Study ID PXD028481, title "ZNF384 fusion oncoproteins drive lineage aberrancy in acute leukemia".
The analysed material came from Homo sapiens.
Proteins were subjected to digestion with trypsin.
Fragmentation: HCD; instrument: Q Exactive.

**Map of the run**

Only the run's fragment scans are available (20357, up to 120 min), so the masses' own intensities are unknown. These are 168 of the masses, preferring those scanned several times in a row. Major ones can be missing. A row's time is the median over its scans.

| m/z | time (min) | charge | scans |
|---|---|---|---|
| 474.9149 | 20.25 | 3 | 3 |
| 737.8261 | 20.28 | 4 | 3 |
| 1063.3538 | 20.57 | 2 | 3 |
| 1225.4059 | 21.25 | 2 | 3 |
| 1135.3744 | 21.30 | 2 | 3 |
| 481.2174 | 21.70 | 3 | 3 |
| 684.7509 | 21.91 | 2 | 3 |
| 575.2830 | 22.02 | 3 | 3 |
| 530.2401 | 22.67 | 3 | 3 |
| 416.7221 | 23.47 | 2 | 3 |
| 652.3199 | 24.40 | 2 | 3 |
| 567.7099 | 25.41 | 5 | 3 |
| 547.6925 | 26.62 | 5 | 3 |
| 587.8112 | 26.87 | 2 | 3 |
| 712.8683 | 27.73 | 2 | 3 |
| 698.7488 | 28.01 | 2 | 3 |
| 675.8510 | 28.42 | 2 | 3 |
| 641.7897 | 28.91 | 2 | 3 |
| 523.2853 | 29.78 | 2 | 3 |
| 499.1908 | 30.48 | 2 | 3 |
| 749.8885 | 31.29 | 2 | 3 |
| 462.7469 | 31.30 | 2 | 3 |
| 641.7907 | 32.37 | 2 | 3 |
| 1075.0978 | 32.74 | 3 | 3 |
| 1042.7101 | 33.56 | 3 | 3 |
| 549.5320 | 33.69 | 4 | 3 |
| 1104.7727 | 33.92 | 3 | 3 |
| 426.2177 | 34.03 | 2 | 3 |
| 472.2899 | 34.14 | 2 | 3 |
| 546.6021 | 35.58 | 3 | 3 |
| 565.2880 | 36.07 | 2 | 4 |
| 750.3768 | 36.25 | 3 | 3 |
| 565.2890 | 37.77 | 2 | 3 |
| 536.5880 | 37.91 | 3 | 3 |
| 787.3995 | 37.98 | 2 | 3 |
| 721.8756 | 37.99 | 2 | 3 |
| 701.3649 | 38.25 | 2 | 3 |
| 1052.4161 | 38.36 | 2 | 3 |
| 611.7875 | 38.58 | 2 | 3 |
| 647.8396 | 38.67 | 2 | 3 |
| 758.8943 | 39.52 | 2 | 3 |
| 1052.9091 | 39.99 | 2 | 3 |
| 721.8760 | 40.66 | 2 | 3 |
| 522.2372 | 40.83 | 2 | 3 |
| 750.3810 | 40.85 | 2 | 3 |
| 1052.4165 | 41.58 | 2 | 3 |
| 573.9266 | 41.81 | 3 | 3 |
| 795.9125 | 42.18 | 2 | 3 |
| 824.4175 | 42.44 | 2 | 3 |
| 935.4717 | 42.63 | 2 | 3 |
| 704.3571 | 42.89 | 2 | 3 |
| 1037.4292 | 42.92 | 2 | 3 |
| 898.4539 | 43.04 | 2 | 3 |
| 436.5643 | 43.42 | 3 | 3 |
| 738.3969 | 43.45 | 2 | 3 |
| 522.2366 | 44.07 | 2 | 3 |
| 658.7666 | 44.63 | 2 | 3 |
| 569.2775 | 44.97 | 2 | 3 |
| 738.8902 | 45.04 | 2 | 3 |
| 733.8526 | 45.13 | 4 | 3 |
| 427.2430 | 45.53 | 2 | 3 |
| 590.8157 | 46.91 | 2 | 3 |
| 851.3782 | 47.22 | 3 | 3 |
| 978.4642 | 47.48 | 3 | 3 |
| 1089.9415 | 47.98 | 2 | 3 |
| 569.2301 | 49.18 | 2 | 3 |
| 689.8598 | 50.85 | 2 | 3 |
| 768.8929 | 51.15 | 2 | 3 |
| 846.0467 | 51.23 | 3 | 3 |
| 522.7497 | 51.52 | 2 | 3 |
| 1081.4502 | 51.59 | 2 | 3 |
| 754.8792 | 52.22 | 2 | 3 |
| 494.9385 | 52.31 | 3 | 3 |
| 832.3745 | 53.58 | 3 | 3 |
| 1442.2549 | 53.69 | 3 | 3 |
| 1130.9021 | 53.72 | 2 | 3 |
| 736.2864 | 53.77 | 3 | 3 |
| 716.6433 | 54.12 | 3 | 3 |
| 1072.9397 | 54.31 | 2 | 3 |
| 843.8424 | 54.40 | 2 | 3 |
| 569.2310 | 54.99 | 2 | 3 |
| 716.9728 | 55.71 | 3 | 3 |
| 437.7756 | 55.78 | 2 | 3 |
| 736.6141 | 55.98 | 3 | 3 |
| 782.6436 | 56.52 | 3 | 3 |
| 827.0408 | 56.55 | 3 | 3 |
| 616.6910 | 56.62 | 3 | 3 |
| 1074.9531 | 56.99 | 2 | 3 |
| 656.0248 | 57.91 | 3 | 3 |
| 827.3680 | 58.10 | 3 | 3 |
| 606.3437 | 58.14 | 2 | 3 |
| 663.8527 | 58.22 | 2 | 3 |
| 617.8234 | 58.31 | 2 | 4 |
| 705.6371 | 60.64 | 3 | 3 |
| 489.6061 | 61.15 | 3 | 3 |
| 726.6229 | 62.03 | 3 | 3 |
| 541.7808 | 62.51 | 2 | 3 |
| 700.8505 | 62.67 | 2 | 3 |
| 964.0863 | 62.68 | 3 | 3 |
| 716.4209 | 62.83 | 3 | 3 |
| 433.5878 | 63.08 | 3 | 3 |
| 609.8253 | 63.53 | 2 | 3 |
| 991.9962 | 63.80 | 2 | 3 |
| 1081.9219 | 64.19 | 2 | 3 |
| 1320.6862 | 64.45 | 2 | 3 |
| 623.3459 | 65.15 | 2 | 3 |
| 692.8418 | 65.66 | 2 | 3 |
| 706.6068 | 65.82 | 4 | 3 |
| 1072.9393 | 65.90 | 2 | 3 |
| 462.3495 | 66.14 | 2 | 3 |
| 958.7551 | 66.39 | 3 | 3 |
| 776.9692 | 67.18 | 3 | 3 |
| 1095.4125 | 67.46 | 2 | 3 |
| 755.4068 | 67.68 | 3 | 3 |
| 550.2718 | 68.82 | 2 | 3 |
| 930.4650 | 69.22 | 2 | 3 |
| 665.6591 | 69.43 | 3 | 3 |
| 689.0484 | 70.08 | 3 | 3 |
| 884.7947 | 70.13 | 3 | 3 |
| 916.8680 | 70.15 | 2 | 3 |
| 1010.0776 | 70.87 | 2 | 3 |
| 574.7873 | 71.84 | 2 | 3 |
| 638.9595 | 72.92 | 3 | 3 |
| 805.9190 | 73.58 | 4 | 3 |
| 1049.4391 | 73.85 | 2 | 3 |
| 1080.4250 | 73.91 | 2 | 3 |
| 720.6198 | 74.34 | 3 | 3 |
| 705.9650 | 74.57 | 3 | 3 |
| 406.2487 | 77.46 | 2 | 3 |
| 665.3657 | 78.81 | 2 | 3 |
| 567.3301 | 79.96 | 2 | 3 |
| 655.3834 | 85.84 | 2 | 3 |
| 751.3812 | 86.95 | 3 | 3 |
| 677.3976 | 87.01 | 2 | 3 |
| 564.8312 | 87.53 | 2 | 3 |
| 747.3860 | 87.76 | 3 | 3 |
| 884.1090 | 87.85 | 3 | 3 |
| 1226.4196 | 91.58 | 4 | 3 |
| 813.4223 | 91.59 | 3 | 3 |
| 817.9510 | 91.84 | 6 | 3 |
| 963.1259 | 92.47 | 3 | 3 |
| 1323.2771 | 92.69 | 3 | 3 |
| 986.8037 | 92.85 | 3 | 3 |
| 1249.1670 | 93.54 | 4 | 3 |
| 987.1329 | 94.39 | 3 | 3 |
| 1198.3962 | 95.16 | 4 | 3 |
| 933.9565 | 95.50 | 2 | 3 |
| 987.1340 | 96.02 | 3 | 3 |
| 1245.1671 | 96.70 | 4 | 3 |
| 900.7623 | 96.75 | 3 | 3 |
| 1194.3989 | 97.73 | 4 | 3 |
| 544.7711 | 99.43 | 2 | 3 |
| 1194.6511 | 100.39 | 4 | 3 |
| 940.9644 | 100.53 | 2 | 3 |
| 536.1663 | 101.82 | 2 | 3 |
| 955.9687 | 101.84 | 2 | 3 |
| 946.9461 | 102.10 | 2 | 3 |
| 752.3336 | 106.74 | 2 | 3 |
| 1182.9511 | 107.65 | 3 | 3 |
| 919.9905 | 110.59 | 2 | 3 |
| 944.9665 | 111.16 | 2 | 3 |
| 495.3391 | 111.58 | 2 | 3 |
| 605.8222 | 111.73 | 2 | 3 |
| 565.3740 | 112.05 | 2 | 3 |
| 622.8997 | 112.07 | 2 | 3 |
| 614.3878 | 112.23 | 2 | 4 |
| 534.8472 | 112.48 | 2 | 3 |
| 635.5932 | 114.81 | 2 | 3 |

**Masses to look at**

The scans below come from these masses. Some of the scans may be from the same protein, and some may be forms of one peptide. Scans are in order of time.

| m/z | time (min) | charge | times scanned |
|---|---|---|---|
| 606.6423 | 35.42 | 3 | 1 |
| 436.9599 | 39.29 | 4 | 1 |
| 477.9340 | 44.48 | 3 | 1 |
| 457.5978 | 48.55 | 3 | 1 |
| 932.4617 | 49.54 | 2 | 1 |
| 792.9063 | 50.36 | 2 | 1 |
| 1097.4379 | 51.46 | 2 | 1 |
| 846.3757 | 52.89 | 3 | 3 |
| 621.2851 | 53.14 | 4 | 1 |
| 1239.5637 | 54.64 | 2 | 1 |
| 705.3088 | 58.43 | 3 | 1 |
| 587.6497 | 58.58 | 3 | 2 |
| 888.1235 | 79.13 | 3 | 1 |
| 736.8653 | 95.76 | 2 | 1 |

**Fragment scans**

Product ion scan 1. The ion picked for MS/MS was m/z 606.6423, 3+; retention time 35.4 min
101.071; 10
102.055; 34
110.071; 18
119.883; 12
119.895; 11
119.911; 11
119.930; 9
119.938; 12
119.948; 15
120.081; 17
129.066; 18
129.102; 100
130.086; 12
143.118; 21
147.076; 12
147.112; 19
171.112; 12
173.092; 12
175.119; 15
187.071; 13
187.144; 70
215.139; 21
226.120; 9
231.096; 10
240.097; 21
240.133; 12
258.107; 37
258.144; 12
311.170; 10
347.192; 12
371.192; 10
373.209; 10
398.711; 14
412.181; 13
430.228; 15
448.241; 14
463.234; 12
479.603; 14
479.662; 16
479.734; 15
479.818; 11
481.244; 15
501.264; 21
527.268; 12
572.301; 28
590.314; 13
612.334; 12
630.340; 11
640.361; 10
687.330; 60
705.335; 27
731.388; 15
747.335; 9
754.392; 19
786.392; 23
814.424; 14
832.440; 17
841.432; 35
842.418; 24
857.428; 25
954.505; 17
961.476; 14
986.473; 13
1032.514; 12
Proposed sequence: unidentified

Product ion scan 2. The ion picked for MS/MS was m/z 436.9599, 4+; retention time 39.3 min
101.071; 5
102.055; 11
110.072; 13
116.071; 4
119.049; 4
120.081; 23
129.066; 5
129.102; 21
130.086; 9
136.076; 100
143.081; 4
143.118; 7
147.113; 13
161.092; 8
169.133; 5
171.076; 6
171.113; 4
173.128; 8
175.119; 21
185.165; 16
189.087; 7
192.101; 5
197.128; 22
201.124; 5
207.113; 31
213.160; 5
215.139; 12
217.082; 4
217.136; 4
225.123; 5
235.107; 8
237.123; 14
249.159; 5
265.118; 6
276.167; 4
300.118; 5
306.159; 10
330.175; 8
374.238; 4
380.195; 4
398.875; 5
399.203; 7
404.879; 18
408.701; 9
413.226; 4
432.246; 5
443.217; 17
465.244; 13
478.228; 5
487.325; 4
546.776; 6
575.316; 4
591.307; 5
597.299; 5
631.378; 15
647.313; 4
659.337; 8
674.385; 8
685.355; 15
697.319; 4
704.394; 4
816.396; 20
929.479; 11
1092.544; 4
Proposed sequence: AQAATWANDGLDAEPSK
Match probability: 0.90
Fragment annotation:
- y_8, 816.396
- b_5, 443.217
- y_1, 147.113
- y_8++, 408.701
- y_1-NH3, 130.086
- y_7++, 380.195

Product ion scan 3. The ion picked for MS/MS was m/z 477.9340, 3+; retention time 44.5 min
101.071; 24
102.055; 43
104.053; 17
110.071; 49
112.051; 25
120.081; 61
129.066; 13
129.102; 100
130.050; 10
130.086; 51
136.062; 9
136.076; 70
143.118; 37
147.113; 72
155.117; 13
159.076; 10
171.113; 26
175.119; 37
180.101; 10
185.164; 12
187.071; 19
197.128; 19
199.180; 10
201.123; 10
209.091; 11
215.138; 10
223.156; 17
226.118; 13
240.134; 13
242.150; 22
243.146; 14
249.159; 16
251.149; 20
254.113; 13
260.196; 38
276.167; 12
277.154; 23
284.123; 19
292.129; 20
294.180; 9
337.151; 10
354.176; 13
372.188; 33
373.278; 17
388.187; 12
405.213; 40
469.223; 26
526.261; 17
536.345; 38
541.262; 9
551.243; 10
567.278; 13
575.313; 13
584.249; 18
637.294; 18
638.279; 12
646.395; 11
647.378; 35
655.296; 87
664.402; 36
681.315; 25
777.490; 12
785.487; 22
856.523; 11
Proposed sequence: NKEPGEIQYLIK
Match probability: 0.99
Fragment annotation:
- y_1-H2O, 129.102
- b_6, 655.296
- y_1, 147.113
- Y immonium, 136.076
- y_1-NH3, 130.086
- E immonium, 102.055
- IQY internal, 405.213
- y_2, 260.196
- y_4, 536.345
- y_5, 664.402
- y_5-NH3, 647.378
- b_3, 372.188
- Q immonium, 101.071
- EPG internal, 284.123
- b_6-H2O, 637.294
- b_5, 526.261
- y_3, 373.278
- b_2, 243.146
- b_2-NH3, 226.118
- b_3-H2O, 354.176
- b_6-NH3, 638.279
- y_6, 777.490

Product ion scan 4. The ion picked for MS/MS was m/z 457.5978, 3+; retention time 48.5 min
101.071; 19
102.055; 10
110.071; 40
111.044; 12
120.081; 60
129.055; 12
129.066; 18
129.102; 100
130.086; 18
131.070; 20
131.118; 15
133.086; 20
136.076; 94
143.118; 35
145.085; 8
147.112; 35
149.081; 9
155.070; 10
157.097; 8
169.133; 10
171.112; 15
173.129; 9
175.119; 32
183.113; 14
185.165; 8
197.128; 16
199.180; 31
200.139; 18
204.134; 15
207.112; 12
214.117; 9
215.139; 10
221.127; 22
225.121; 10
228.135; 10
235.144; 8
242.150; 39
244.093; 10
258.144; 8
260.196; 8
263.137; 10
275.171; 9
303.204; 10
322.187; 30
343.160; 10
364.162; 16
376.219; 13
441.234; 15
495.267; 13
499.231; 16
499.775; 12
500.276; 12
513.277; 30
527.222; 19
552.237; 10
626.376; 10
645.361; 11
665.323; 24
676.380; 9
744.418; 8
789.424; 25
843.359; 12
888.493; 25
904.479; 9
Proposed sequence: AGLLQVYIHTQK
Match probability: 0.99
Fragment annotation:
- y_1-H2O, 129.102
- Y immonium, 136.076
- H immonium, 110.071
- b_3, 242.150
- y_1, 147.112
- y_4, 513.277
- y_6, 789.424
- y_7, 888.493
- a_2, 101.071
- y_1-NH3, 130.086
- b_2, 129.066
- y_3, 376.219
- y_4-H2O, 495.267
- y_8-H2O++ 13C, 500.276
- y_8-H2O++, 499.775
- y_2, 275.171
- y_2-NH3, 258.144

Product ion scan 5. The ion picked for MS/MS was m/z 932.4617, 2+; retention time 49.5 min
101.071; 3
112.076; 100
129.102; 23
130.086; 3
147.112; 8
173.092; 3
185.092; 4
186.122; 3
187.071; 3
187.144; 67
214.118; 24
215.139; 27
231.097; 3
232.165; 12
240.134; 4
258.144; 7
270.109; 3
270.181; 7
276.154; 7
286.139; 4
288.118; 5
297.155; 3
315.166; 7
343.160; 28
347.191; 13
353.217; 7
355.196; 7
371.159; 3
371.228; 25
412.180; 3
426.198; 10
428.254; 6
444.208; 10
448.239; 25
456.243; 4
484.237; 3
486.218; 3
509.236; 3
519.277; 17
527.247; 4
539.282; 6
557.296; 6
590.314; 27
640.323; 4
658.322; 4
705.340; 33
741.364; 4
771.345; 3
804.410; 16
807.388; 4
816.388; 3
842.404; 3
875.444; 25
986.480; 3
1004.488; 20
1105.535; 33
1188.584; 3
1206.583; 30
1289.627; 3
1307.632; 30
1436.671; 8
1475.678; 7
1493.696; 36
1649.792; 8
Proposed sequence: TLK[Formyl]GETTTEAVDAATAEK
Match probability: 0.90
Fragment annotation:
- a_2, 187.144
- y_15, 1493.696
- y_7, 705.340
- y_11, 1105.535
- y_12, 1206.583
- y_13, 1307.632
- K[Formyl]GE internal, 343.160
- y_6, 590.314
- b_2, 215.139
- y_4, 448.239
- y_9, 875.444
- b_3, 371.228
- K[Formyl]G internal, 214.118
- y_1-H2O, 129.102
- y_10, 1004.488
- y_5, 519.277
- y_8, 804.410
- y_3, 347.191
- K[Formyl]GET internal, 444.208
- y_16, 1649.792
- y_14, 1436.671
- y_1, 147.112
- y_15-H2O, 1475.678
- AATA internal, 315.166
- y_2-H2O, 258.144
- y_2, 276.154
- LK[Formyl] internal, 270.181
- b_3-H2O, 353.217
- b_4, 428.254
- b_5-H2O, 539.282
- b_5, 557.296
- GET internal, 288.118
- LK[Formyl]GE internal, 456.243
- b_6-H2O, 640.323
- AVD internal, 286.139
- y_16-H2O++, 816.388
- y_10-H2O, 986.480
- y_13-H2O, 1289.627
- ET internal, 231.097
- GE internal, 187.071
- GET-H2O internal, 270.109
- y_1-NH3, 130.086
- AT internal, 173.092
- K[Formyl]G-CO internal, 186.122

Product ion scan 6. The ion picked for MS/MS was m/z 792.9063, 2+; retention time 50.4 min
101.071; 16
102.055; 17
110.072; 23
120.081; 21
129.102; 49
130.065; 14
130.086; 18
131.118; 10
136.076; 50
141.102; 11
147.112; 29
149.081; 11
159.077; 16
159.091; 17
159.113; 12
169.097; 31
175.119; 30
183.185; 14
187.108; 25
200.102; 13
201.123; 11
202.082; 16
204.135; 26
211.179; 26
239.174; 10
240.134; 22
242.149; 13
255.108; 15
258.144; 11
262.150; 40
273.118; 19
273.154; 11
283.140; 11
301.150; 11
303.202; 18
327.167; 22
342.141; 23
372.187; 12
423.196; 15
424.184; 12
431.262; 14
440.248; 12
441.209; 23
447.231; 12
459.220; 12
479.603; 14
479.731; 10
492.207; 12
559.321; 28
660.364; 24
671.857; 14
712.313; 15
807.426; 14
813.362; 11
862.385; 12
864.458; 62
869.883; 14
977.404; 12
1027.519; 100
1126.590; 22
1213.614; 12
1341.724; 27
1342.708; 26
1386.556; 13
Proposed sequence: VSANSVYGFTGAQVGK
Match probability: 0.99
Fragment annotation:
- y_10, 1027.519
- y_9, 864.458
- Y immonium, 136.076
- y_1-H2O, 129.102
- b_2-H2O, 169.097
- y_1, 147.112
- y_6, 559.321
- y_2, 204.135
- b_2, 187.108
- y_7, 660.364
- b_5-H2O, 441.209
- b_3-H2O, 240.134
- y_11, 1126.590
- F immonium, 120.081
- SAN internal, 273.118
- y_1-NH3, 130.086
- y_3, 303.202
- SA internal, 159.077
- Q immonium, 101.071
- NS internal, 202.082
- SAN-H2O internal, 255.108
- y_4, 431.262
- y_8, 807.426
- AQ internal, 200.102
- a_2, 159.113
- y_12, 1213.614
- b_4, 372.187
- b_5, 459.220
- NSV-H2O internal, 283.140
- NSV internal, 301.150
- b_3, 258.144

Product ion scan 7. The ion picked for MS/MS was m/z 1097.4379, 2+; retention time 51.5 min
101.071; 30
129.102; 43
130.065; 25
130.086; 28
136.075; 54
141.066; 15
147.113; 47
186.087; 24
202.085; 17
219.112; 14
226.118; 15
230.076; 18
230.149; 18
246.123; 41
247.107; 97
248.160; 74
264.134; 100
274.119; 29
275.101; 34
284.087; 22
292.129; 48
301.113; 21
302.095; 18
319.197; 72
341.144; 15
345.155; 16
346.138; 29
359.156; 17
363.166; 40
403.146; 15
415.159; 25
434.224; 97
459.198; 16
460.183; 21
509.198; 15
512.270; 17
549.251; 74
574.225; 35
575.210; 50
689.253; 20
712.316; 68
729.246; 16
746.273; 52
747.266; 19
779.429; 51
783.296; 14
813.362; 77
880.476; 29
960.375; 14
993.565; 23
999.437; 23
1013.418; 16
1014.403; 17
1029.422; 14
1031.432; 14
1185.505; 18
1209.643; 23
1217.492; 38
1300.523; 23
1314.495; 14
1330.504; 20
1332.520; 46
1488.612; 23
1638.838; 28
Proposed sequence: QYANDNGVDGEW[Dioxidation]TYDDATK
Match probability: 0.90
Fragment annotation:
- a_2, 264.134
- y_4, 434.224
- y_7, 813.362
- y_2, 248.160
- y_5, 549.251
- y_3, 319.197
- y_6, 712.316
- Y immonium, 136.075
- b_7-NH3, 746.273
- b_5-NH3, 575.210
- b_2, 292.129
- y_1, 147.113
- y_11, 1332.520
- y_1-H2O, 129.102
- b_3, 363.166
- y_10, 1217.492
- b_5-H2O, 574.225
- b_2-NH3, 275.101
- a_1, 101.071
- b_3-NH3, 346.138
- b_2-H2O, 274.119
- y_1-NH3, 130.086
- ANDN internal, 415.159
- AN internal, 186.087
- y_13, 1488.612
- DGE-H2O internal, 284.087
- b_4-NH3, 460.183
- AND internal, 301.113
- b_6-NH3, 689.253
- ND internal, 230.076
- DGE internal, 302.095
- y_2-H2O, 230.149
- y_8-NH3, 1014.403
- b_3-H2O, 345.155
- b_4-H2O, 459.198
- y_8-H2O, 1013.418
- DDAT internal, 403.146
- b_9-NH3, 960.375
- y_8, 1031.432

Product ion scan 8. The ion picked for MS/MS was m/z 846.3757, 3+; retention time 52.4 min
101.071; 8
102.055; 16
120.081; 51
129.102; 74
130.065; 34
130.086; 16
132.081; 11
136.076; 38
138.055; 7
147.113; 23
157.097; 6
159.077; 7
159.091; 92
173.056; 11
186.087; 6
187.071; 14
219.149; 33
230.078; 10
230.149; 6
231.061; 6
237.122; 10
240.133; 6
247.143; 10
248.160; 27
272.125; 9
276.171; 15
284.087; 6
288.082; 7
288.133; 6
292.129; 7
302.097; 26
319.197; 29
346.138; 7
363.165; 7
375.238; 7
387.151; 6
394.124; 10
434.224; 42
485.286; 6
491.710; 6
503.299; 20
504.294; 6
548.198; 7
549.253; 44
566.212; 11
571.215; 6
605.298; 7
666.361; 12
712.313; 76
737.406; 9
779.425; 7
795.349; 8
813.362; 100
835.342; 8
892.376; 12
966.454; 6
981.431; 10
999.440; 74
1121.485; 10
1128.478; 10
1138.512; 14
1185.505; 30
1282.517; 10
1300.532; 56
Compared with scan 7, this peptide measures about 343.24 Da heavier. Shared peaks include that scan's y_1, y_2, y_3, y_4, y_5, y_6 and y_7.
Proposed sequence: VFKQYANDN[Deamidated]GVDGEWTYDDATK
Match probability: 0.85
Could also be: VFKQYAN[Deamidated]DNGVDGEWTYDDATK 0.05
Positional isomers that this scan does not fully resolve.
Fragment annotation under the best match:
- y_7, 813.362
- W immonium, 159.091
- y_6, 712.313
- y_8, 999.440
- y_1-H2O, 129.102
- y_11, 1300.532
- F immonium, 120.081
- y_5, 549.253
- y_4, 434.224
- Y immonium, 136.076
- a_2, 219.149
- y_10, 1185.505
- y_3, 319.197
- y_2, 248.160
- DGE internal, 302.097
- y_1, 147.113
- b_4, 503.299
- E immonium, 102.055
- y_1-NH3, 130.086
- FK internal, 276.171
- b_10, 1138.512
- GE internal, 187.071
- b_5, 666.361
- N[Deamidated]G internal, 173.056
- y_11-H2O, 1282.517
- b_2, 247.143
- y_9, 1128.478
- YDD internal, 394.124
- b_10-NH3, 1121.485
- ND internal, 230.078
- y_8-H2O, 981.431
- N[Deamidated]GV internal, 272.125
- y_7-H2O, 795.349
- Q immonium, 101.071
- QY internal, 292.129
- b_3, 375.238
- GE-CO internal, 159.077
- DN[Deamidated]G internal, 288.082
- QYA internal, 363.165
- DN[Deamidated] internal, 231.061
- y_8-NH3++, 491.710
- GV internal, 157.097
- DN[Deamidated]GV internal, 387.151
- AN internal, 186.087
- DGE-H2O internal, 284.087
- b_4-H2O, 485.286
- WT internal, 288.133
- y_2-H2O, 230.149

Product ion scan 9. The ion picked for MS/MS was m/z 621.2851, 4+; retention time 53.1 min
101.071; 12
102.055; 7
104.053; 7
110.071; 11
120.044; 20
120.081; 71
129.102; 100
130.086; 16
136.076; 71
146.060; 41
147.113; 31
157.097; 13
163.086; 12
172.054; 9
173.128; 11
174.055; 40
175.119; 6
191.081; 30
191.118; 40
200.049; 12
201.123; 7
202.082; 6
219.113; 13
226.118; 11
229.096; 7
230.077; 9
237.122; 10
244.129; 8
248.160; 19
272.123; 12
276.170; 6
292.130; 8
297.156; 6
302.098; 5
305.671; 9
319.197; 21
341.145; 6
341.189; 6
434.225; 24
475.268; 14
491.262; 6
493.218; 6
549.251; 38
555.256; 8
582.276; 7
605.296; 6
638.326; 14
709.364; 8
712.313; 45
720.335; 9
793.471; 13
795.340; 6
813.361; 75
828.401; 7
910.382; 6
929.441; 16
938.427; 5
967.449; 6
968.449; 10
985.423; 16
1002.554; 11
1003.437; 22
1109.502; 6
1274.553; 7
Proposed sequence: AFKQYANDNGVDGVW[Trp->Kynurenin]TYDDATK
Match probability: 0.90
Fragment annotation:
- y_1-H2O, 129.102
- y_7, 813.361
- F immonium, 120.081
- Y immonium, 136.076
- y_6, 712.313
- a_2, 191.118
- y_5, 549.251
- y_1, 147.113
- y_4, 434.225
- y_8, 1003.437
- y_3, 319.197
- y_2, 248.160
- y_1-NH3, 130.086
- y_8-H2O, 985.423
- b_4, 475.268
- b_5, 638.326
- GV internal, 157.097
- b_2, 219.113
- GVD internal, 272.123
- Q immonium, 101.071
- ND internal, 230.077
- b_6, 709.364
- QY internal, 292.130
- b_10++, 555.256
- y_11, 1274.553
- ND-CO internal, 202.082
- KQYA internal, 491.262
- y_8-H2O++, 493.218
- b_10, 1109.502
- FK internal, 276.170
- b_8, 938.427
- DDA internal, 302.098

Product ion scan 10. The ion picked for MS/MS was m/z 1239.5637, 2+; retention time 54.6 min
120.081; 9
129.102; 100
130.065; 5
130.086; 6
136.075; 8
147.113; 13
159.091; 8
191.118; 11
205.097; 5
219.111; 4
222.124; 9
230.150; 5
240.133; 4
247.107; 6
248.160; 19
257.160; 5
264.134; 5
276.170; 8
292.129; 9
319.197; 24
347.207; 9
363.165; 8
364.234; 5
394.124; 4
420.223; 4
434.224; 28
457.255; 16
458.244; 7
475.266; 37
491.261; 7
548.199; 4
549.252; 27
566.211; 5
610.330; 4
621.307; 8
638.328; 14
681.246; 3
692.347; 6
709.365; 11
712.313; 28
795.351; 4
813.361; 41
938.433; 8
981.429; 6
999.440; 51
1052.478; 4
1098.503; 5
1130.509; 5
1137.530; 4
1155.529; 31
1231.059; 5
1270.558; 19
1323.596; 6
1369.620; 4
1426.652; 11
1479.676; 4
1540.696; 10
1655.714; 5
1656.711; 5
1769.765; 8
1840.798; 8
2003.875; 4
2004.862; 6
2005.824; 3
Against scan 9, this peptide measures about 4.00 Da lighter. The peaks in common include scan 9's b_8, y_1, y_2, y_3, y_4, y_5, y_6 and y_7. Moved by the same mass: scan 9's y_8 to 999.440, y_11 to 1270.558.
Proposed sequence: AFKQYANDNGVDGVWTYDDATK
Match probability: 0.99
Fragment annotation:
- y_1-H2O, 129.102
- y_8, 999.440
- y_7, 813.361
- b_4, 475.266
- y_10, 1155.529
- y_4, 434.224
- y_6, 712.313
- y_5, 549.252
- y_3, 319.197
- y_2, 248.160
- y_11, 1270.558
- b_4-H2O, 457.255
- b_5, 638.328
- y_1, 147.113
- b_6, 709.365
- a_2, 191.118
- y_13, 1426.652
- y_14, 1540.696
- b_3, 347.207
- QY internal, 292.129
- F immonium, 120.081
- W immonium, 159.091
- FK internal, 276.170
- y_16, 1769.765
- Y immonium, 136.075
- QYA internal, 363.165
- y_17, 1840.798
- b_8, 938.433
- b_5-NH3, 621.307
- KQYA internal, 491.261
- b_12, 1323.596
- y_1-NH3, 130.086
- y_8-H2O, 981.429
- y_18 13C, 2004.862
- y_15 13C, 1656.711
- KQ internal, 257.160
- y_9, 1098.503
- QY-CO internal, 264.134
- y_20++, 1130.509
- y_2-H2O, 230.150
- y_15, 1655.714
- p-NH3++, 1231.059
- b_14, 1479.676
- YDD internal, 394.124
- KQY internal, 420.223
- y_18, 2003.875
- y_12, 1369.620
- b_9, 1052.478
- y_7-H2O, 795.351
- a_5, 610.330
- b_2, 219.111

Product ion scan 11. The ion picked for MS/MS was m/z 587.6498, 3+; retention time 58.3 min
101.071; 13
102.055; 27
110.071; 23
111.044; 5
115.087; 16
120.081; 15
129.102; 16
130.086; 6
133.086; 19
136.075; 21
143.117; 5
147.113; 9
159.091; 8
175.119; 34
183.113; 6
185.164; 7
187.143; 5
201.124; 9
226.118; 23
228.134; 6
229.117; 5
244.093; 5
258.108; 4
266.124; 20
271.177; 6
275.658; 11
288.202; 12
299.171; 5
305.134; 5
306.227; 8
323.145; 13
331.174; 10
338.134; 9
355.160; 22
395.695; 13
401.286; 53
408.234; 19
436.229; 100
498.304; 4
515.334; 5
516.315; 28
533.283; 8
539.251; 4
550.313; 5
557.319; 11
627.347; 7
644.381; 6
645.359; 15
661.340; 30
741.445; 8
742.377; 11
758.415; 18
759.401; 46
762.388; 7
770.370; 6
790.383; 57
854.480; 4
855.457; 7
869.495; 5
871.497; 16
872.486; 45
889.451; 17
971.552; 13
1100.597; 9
Proposed sequence: HQGLPQEVLNEN[Deamidated]LLR
Match probability: 0.98
Fragment annotation:
- b_4, 436.229
- b_7, 790.383
- y_3, 401.286
- y_6, 759.401
- y_7, 872.486
- y_1, 175.119
- b_6, 661.340
- y_4, 516.315
- E immonium, 102.055
- H immonium, 110.071
- PQ internal, 226.118
- PQE internal, 355.160
- b_2, 266.124
- a_4, 408.234
- b_8, 889.451
- y_5, 645.359
- Q immonium, 101.071
- b_3, 323.145
- b_7++, 395.695
- y_8, 971.552
- y_2, 288.202
- y_6-NH3, 742.377
- b_6++, 331.174
- EV-CO internal, 201.124
- y_9, 1100.597
- b_5, 533.283
- y_7-NH3, 855.457
- a_7, 762.388
- y_5-H2O, 627.347
- LN internal, 228.134
- y_2-NH3, 271.177
- NE internal, 244.093
- EV internal, 229.117
- QGL internal, 299.171
- b_3-H2O, 305.134
- y_4-H2O, 498.304
- QE internal, 258.108

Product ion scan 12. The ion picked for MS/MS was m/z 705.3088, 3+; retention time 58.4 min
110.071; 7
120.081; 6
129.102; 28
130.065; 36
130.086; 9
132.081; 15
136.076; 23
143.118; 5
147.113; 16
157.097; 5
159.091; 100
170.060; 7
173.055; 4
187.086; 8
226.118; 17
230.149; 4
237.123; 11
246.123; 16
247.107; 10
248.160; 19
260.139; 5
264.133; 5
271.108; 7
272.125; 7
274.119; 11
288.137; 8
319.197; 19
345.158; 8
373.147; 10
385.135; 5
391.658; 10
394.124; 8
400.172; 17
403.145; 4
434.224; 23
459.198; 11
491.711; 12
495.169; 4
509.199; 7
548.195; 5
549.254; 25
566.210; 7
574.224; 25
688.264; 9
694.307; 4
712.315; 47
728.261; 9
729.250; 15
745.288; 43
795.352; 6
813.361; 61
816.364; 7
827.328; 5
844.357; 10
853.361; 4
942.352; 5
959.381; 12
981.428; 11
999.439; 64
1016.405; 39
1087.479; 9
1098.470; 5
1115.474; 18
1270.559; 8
Relative to scan 10, the neutral mass is about 364.21 Da lighter. Shared peaks include that scan's y_2, y_3, y_4, y_5, y_6, y_7, y_8 and y_11. Moved by the same mass: scan 10's b_8 to 574.224 (b_5 here), b_9 to 688.264 (b_6 here), b_12 to 959.381 (b_9 here), b_14 to 1115.474 (b_11 here).
Proposed sequence: QYAND[Dehydrated]NGVDGVWTYDDATK
Match probability: 0.80
Fragment annotation:
- W immonium, 159.091
- y_8, 999.439
- y_7, 813.361
- y_6, 712.315
- b_7, 745.288
- b_10, 1016.405
- y_1-H2O, 129.102
- b_5, 574.224
- y_5, 549.254
- Y immonium, 136.076
- y_4, 434.224
- y_2, 248.160
- y_3, 319.197
- b_11, 1115.474
- y_1, 147.113
- b_9, 959.381
- y_8-NH3++, 491.711
- b_4-H2O, 459.198
- b_2-H2O, 274.119
- y_8-H2O, 981.428
- b_8, 844.357
- a_11, 1087.479
- b_7-NH3, 728.261
- b_6, 688.264
- y_1-NH3, 130.086
- y_11, 1270.559
- YDD internal, 394.124
- b_3-H2O, 345.158
- GVD internal, 272.125
- a_8, 816.364
- y_7-H2O, 795.352
- GV internal, 157.097
- b_9-NH3, 942.352
- a_2, 264.133
- b_8-NH3, 827.328
- DDAT internal, 403.145
- y_6-H2O, 694.307
- TYDD internal, 495.169
- y_2-H2O, 230.149
- DG internal, 173.055

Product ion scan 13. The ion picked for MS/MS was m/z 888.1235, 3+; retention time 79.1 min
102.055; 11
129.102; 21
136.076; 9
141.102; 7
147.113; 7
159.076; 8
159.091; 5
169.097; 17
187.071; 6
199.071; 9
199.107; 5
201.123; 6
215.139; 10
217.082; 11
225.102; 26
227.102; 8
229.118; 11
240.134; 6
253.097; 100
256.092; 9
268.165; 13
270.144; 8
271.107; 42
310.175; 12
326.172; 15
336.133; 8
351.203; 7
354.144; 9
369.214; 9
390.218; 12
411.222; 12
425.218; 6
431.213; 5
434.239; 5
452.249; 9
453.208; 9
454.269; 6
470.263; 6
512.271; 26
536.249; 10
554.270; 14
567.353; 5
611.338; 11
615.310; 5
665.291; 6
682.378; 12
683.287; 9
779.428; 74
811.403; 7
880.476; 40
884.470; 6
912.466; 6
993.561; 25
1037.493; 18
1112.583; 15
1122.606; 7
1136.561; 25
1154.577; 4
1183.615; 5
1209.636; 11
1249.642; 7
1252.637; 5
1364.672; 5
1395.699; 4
Proposed sequence: TFTVTEKPEVIDASELTPAVTTYK + a sodium ion in place of a proton (+21.982 Da) (site open)
Match probability: 0.90
Fragment annotation:
- y_7, 779.428
- y_8, 880.476
- y_4, 512.271
- y_9, 993.561
- b_10-H2O, 1136.561
- y_1-H2O, 129.102
- b_9-H2O, 1037.493
- PEV internal, 326.172
- PAV internal, 268.165
- y_7++, 390.218
- y_2, 310.175
- y_3, 411.222
- y_6, 682.378
- y_11, 1209.636
- E immonium, 102.055
- y_5, 611.338
- TPAV internal, 369.214
- Y immonium, 136.076
- TPA internal, 270.144
- y_1, 147.113
- y_10, 1122.606
- b_11-H2O, 1249.642
- b_7-H2O, 811.403
- KPEV internal, 454.269
- PAVTT internal, 470.263
- b_12-H2O, 1364.672
- SELT internal, 431.213
- b_10, 1154.577
- y_13, 1395.699

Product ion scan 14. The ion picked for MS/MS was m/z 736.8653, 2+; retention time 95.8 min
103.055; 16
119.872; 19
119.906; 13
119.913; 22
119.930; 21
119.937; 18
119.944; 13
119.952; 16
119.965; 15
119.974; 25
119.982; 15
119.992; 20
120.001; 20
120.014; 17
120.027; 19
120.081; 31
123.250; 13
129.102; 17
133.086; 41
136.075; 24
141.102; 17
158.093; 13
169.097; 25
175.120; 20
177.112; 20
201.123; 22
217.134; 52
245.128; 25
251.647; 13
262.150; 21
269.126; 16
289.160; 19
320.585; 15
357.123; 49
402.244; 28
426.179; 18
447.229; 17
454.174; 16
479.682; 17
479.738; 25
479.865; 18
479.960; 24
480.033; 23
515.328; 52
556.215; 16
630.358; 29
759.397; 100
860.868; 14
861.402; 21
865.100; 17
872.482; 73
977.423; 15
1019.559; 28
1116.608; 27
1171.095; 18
Proposed sequence: [Gln->pyro-Glu]-QMNPFIEDILNR
Match probability: 0.99
Fragment annotation:
- y_6, 759.397
- y_7, 872.482
- y_4, 515.328
- b_3, 357.123
- F immonium, 120.081
- y_5, 630.358
- y_3, 402.244
- y_8, 1019.559
- y_9, 1116.608
- y_1, 175.120
- y_2, 289.160
- a_4, 426.179
- b_4, 454.174
- y_1-NH3, 158.093

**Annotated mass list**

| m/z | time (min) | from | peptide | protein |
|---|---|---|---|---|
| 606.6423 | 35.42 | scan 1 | no label | - |
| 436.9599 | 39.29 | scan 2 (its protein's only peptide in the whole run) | AQAATWANDGLDAEPSK | RBM19 (rests on one peptide) |
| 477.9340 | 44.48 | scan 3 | NKEPGEIQYLIK | CHD1 |
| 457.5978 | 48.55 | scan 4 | AGLLQVYIHTQK | EMG1 |
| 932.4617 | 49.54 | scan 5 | TLK[Formyl]GETTTEAVDAATAEK | spg of Streptococcus sp., a contaminant |
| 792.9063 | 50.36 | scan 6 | VSANSVYGFTGAQVGK | POLD1 |
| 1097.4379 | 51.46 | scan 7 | QYANDNGVDGEW[Dioxidation]TYDDATK | spg of Streptococcus sp., a contaminant |
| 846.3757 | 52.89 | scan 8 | VFKQYANDN[Deamidated]GVDGEWTYDDATK (site uncertain) | spg of Streptococcus sp., a contaminant |
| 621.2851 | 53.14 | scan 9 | AFKQYANDNGVDGVW[Trp->Kynurenin]TYDDATK | spg of Streptococcus sp., a contaminant |
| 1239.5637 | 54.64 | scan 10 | AFKQYANDNGVDGVWTYDDATK | spg of Streptococcus sp., a contaminant |
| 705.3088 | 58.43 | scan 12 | QYAND[Dehydrated]NGVDGVWTYDDATK (uncertain) | spg of Streptococcus sp., a contaminant, if the peptide is right |
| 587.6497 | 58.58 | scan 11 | HQGLPQEVLNEN[Deamidated]LLR | CSN1S1 of Bos taurus, a contaminant |
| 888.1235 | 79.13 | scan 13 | TFTVTEKPEVIDASELTPAVTTYK and a sodium ion in place of a proton (+21.982 Da), position not fixed by the fragments | spg of Streptococcus sp., a contaminant |
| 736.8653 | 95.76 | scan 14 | [Gln->pyro-Glu]-QMNPFIEDILNR | XPOT |

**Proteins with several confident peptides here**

- Scans 5, 7, 8, 9, 10 and 13: 5 peptides of Immunoglobulin G-binding protein G (spg, P06654, Streptococcus sp.), a common contaminant. These scans cover residues 237-300 and 325-346 of its 448 residues. Scan 12 may belong here too.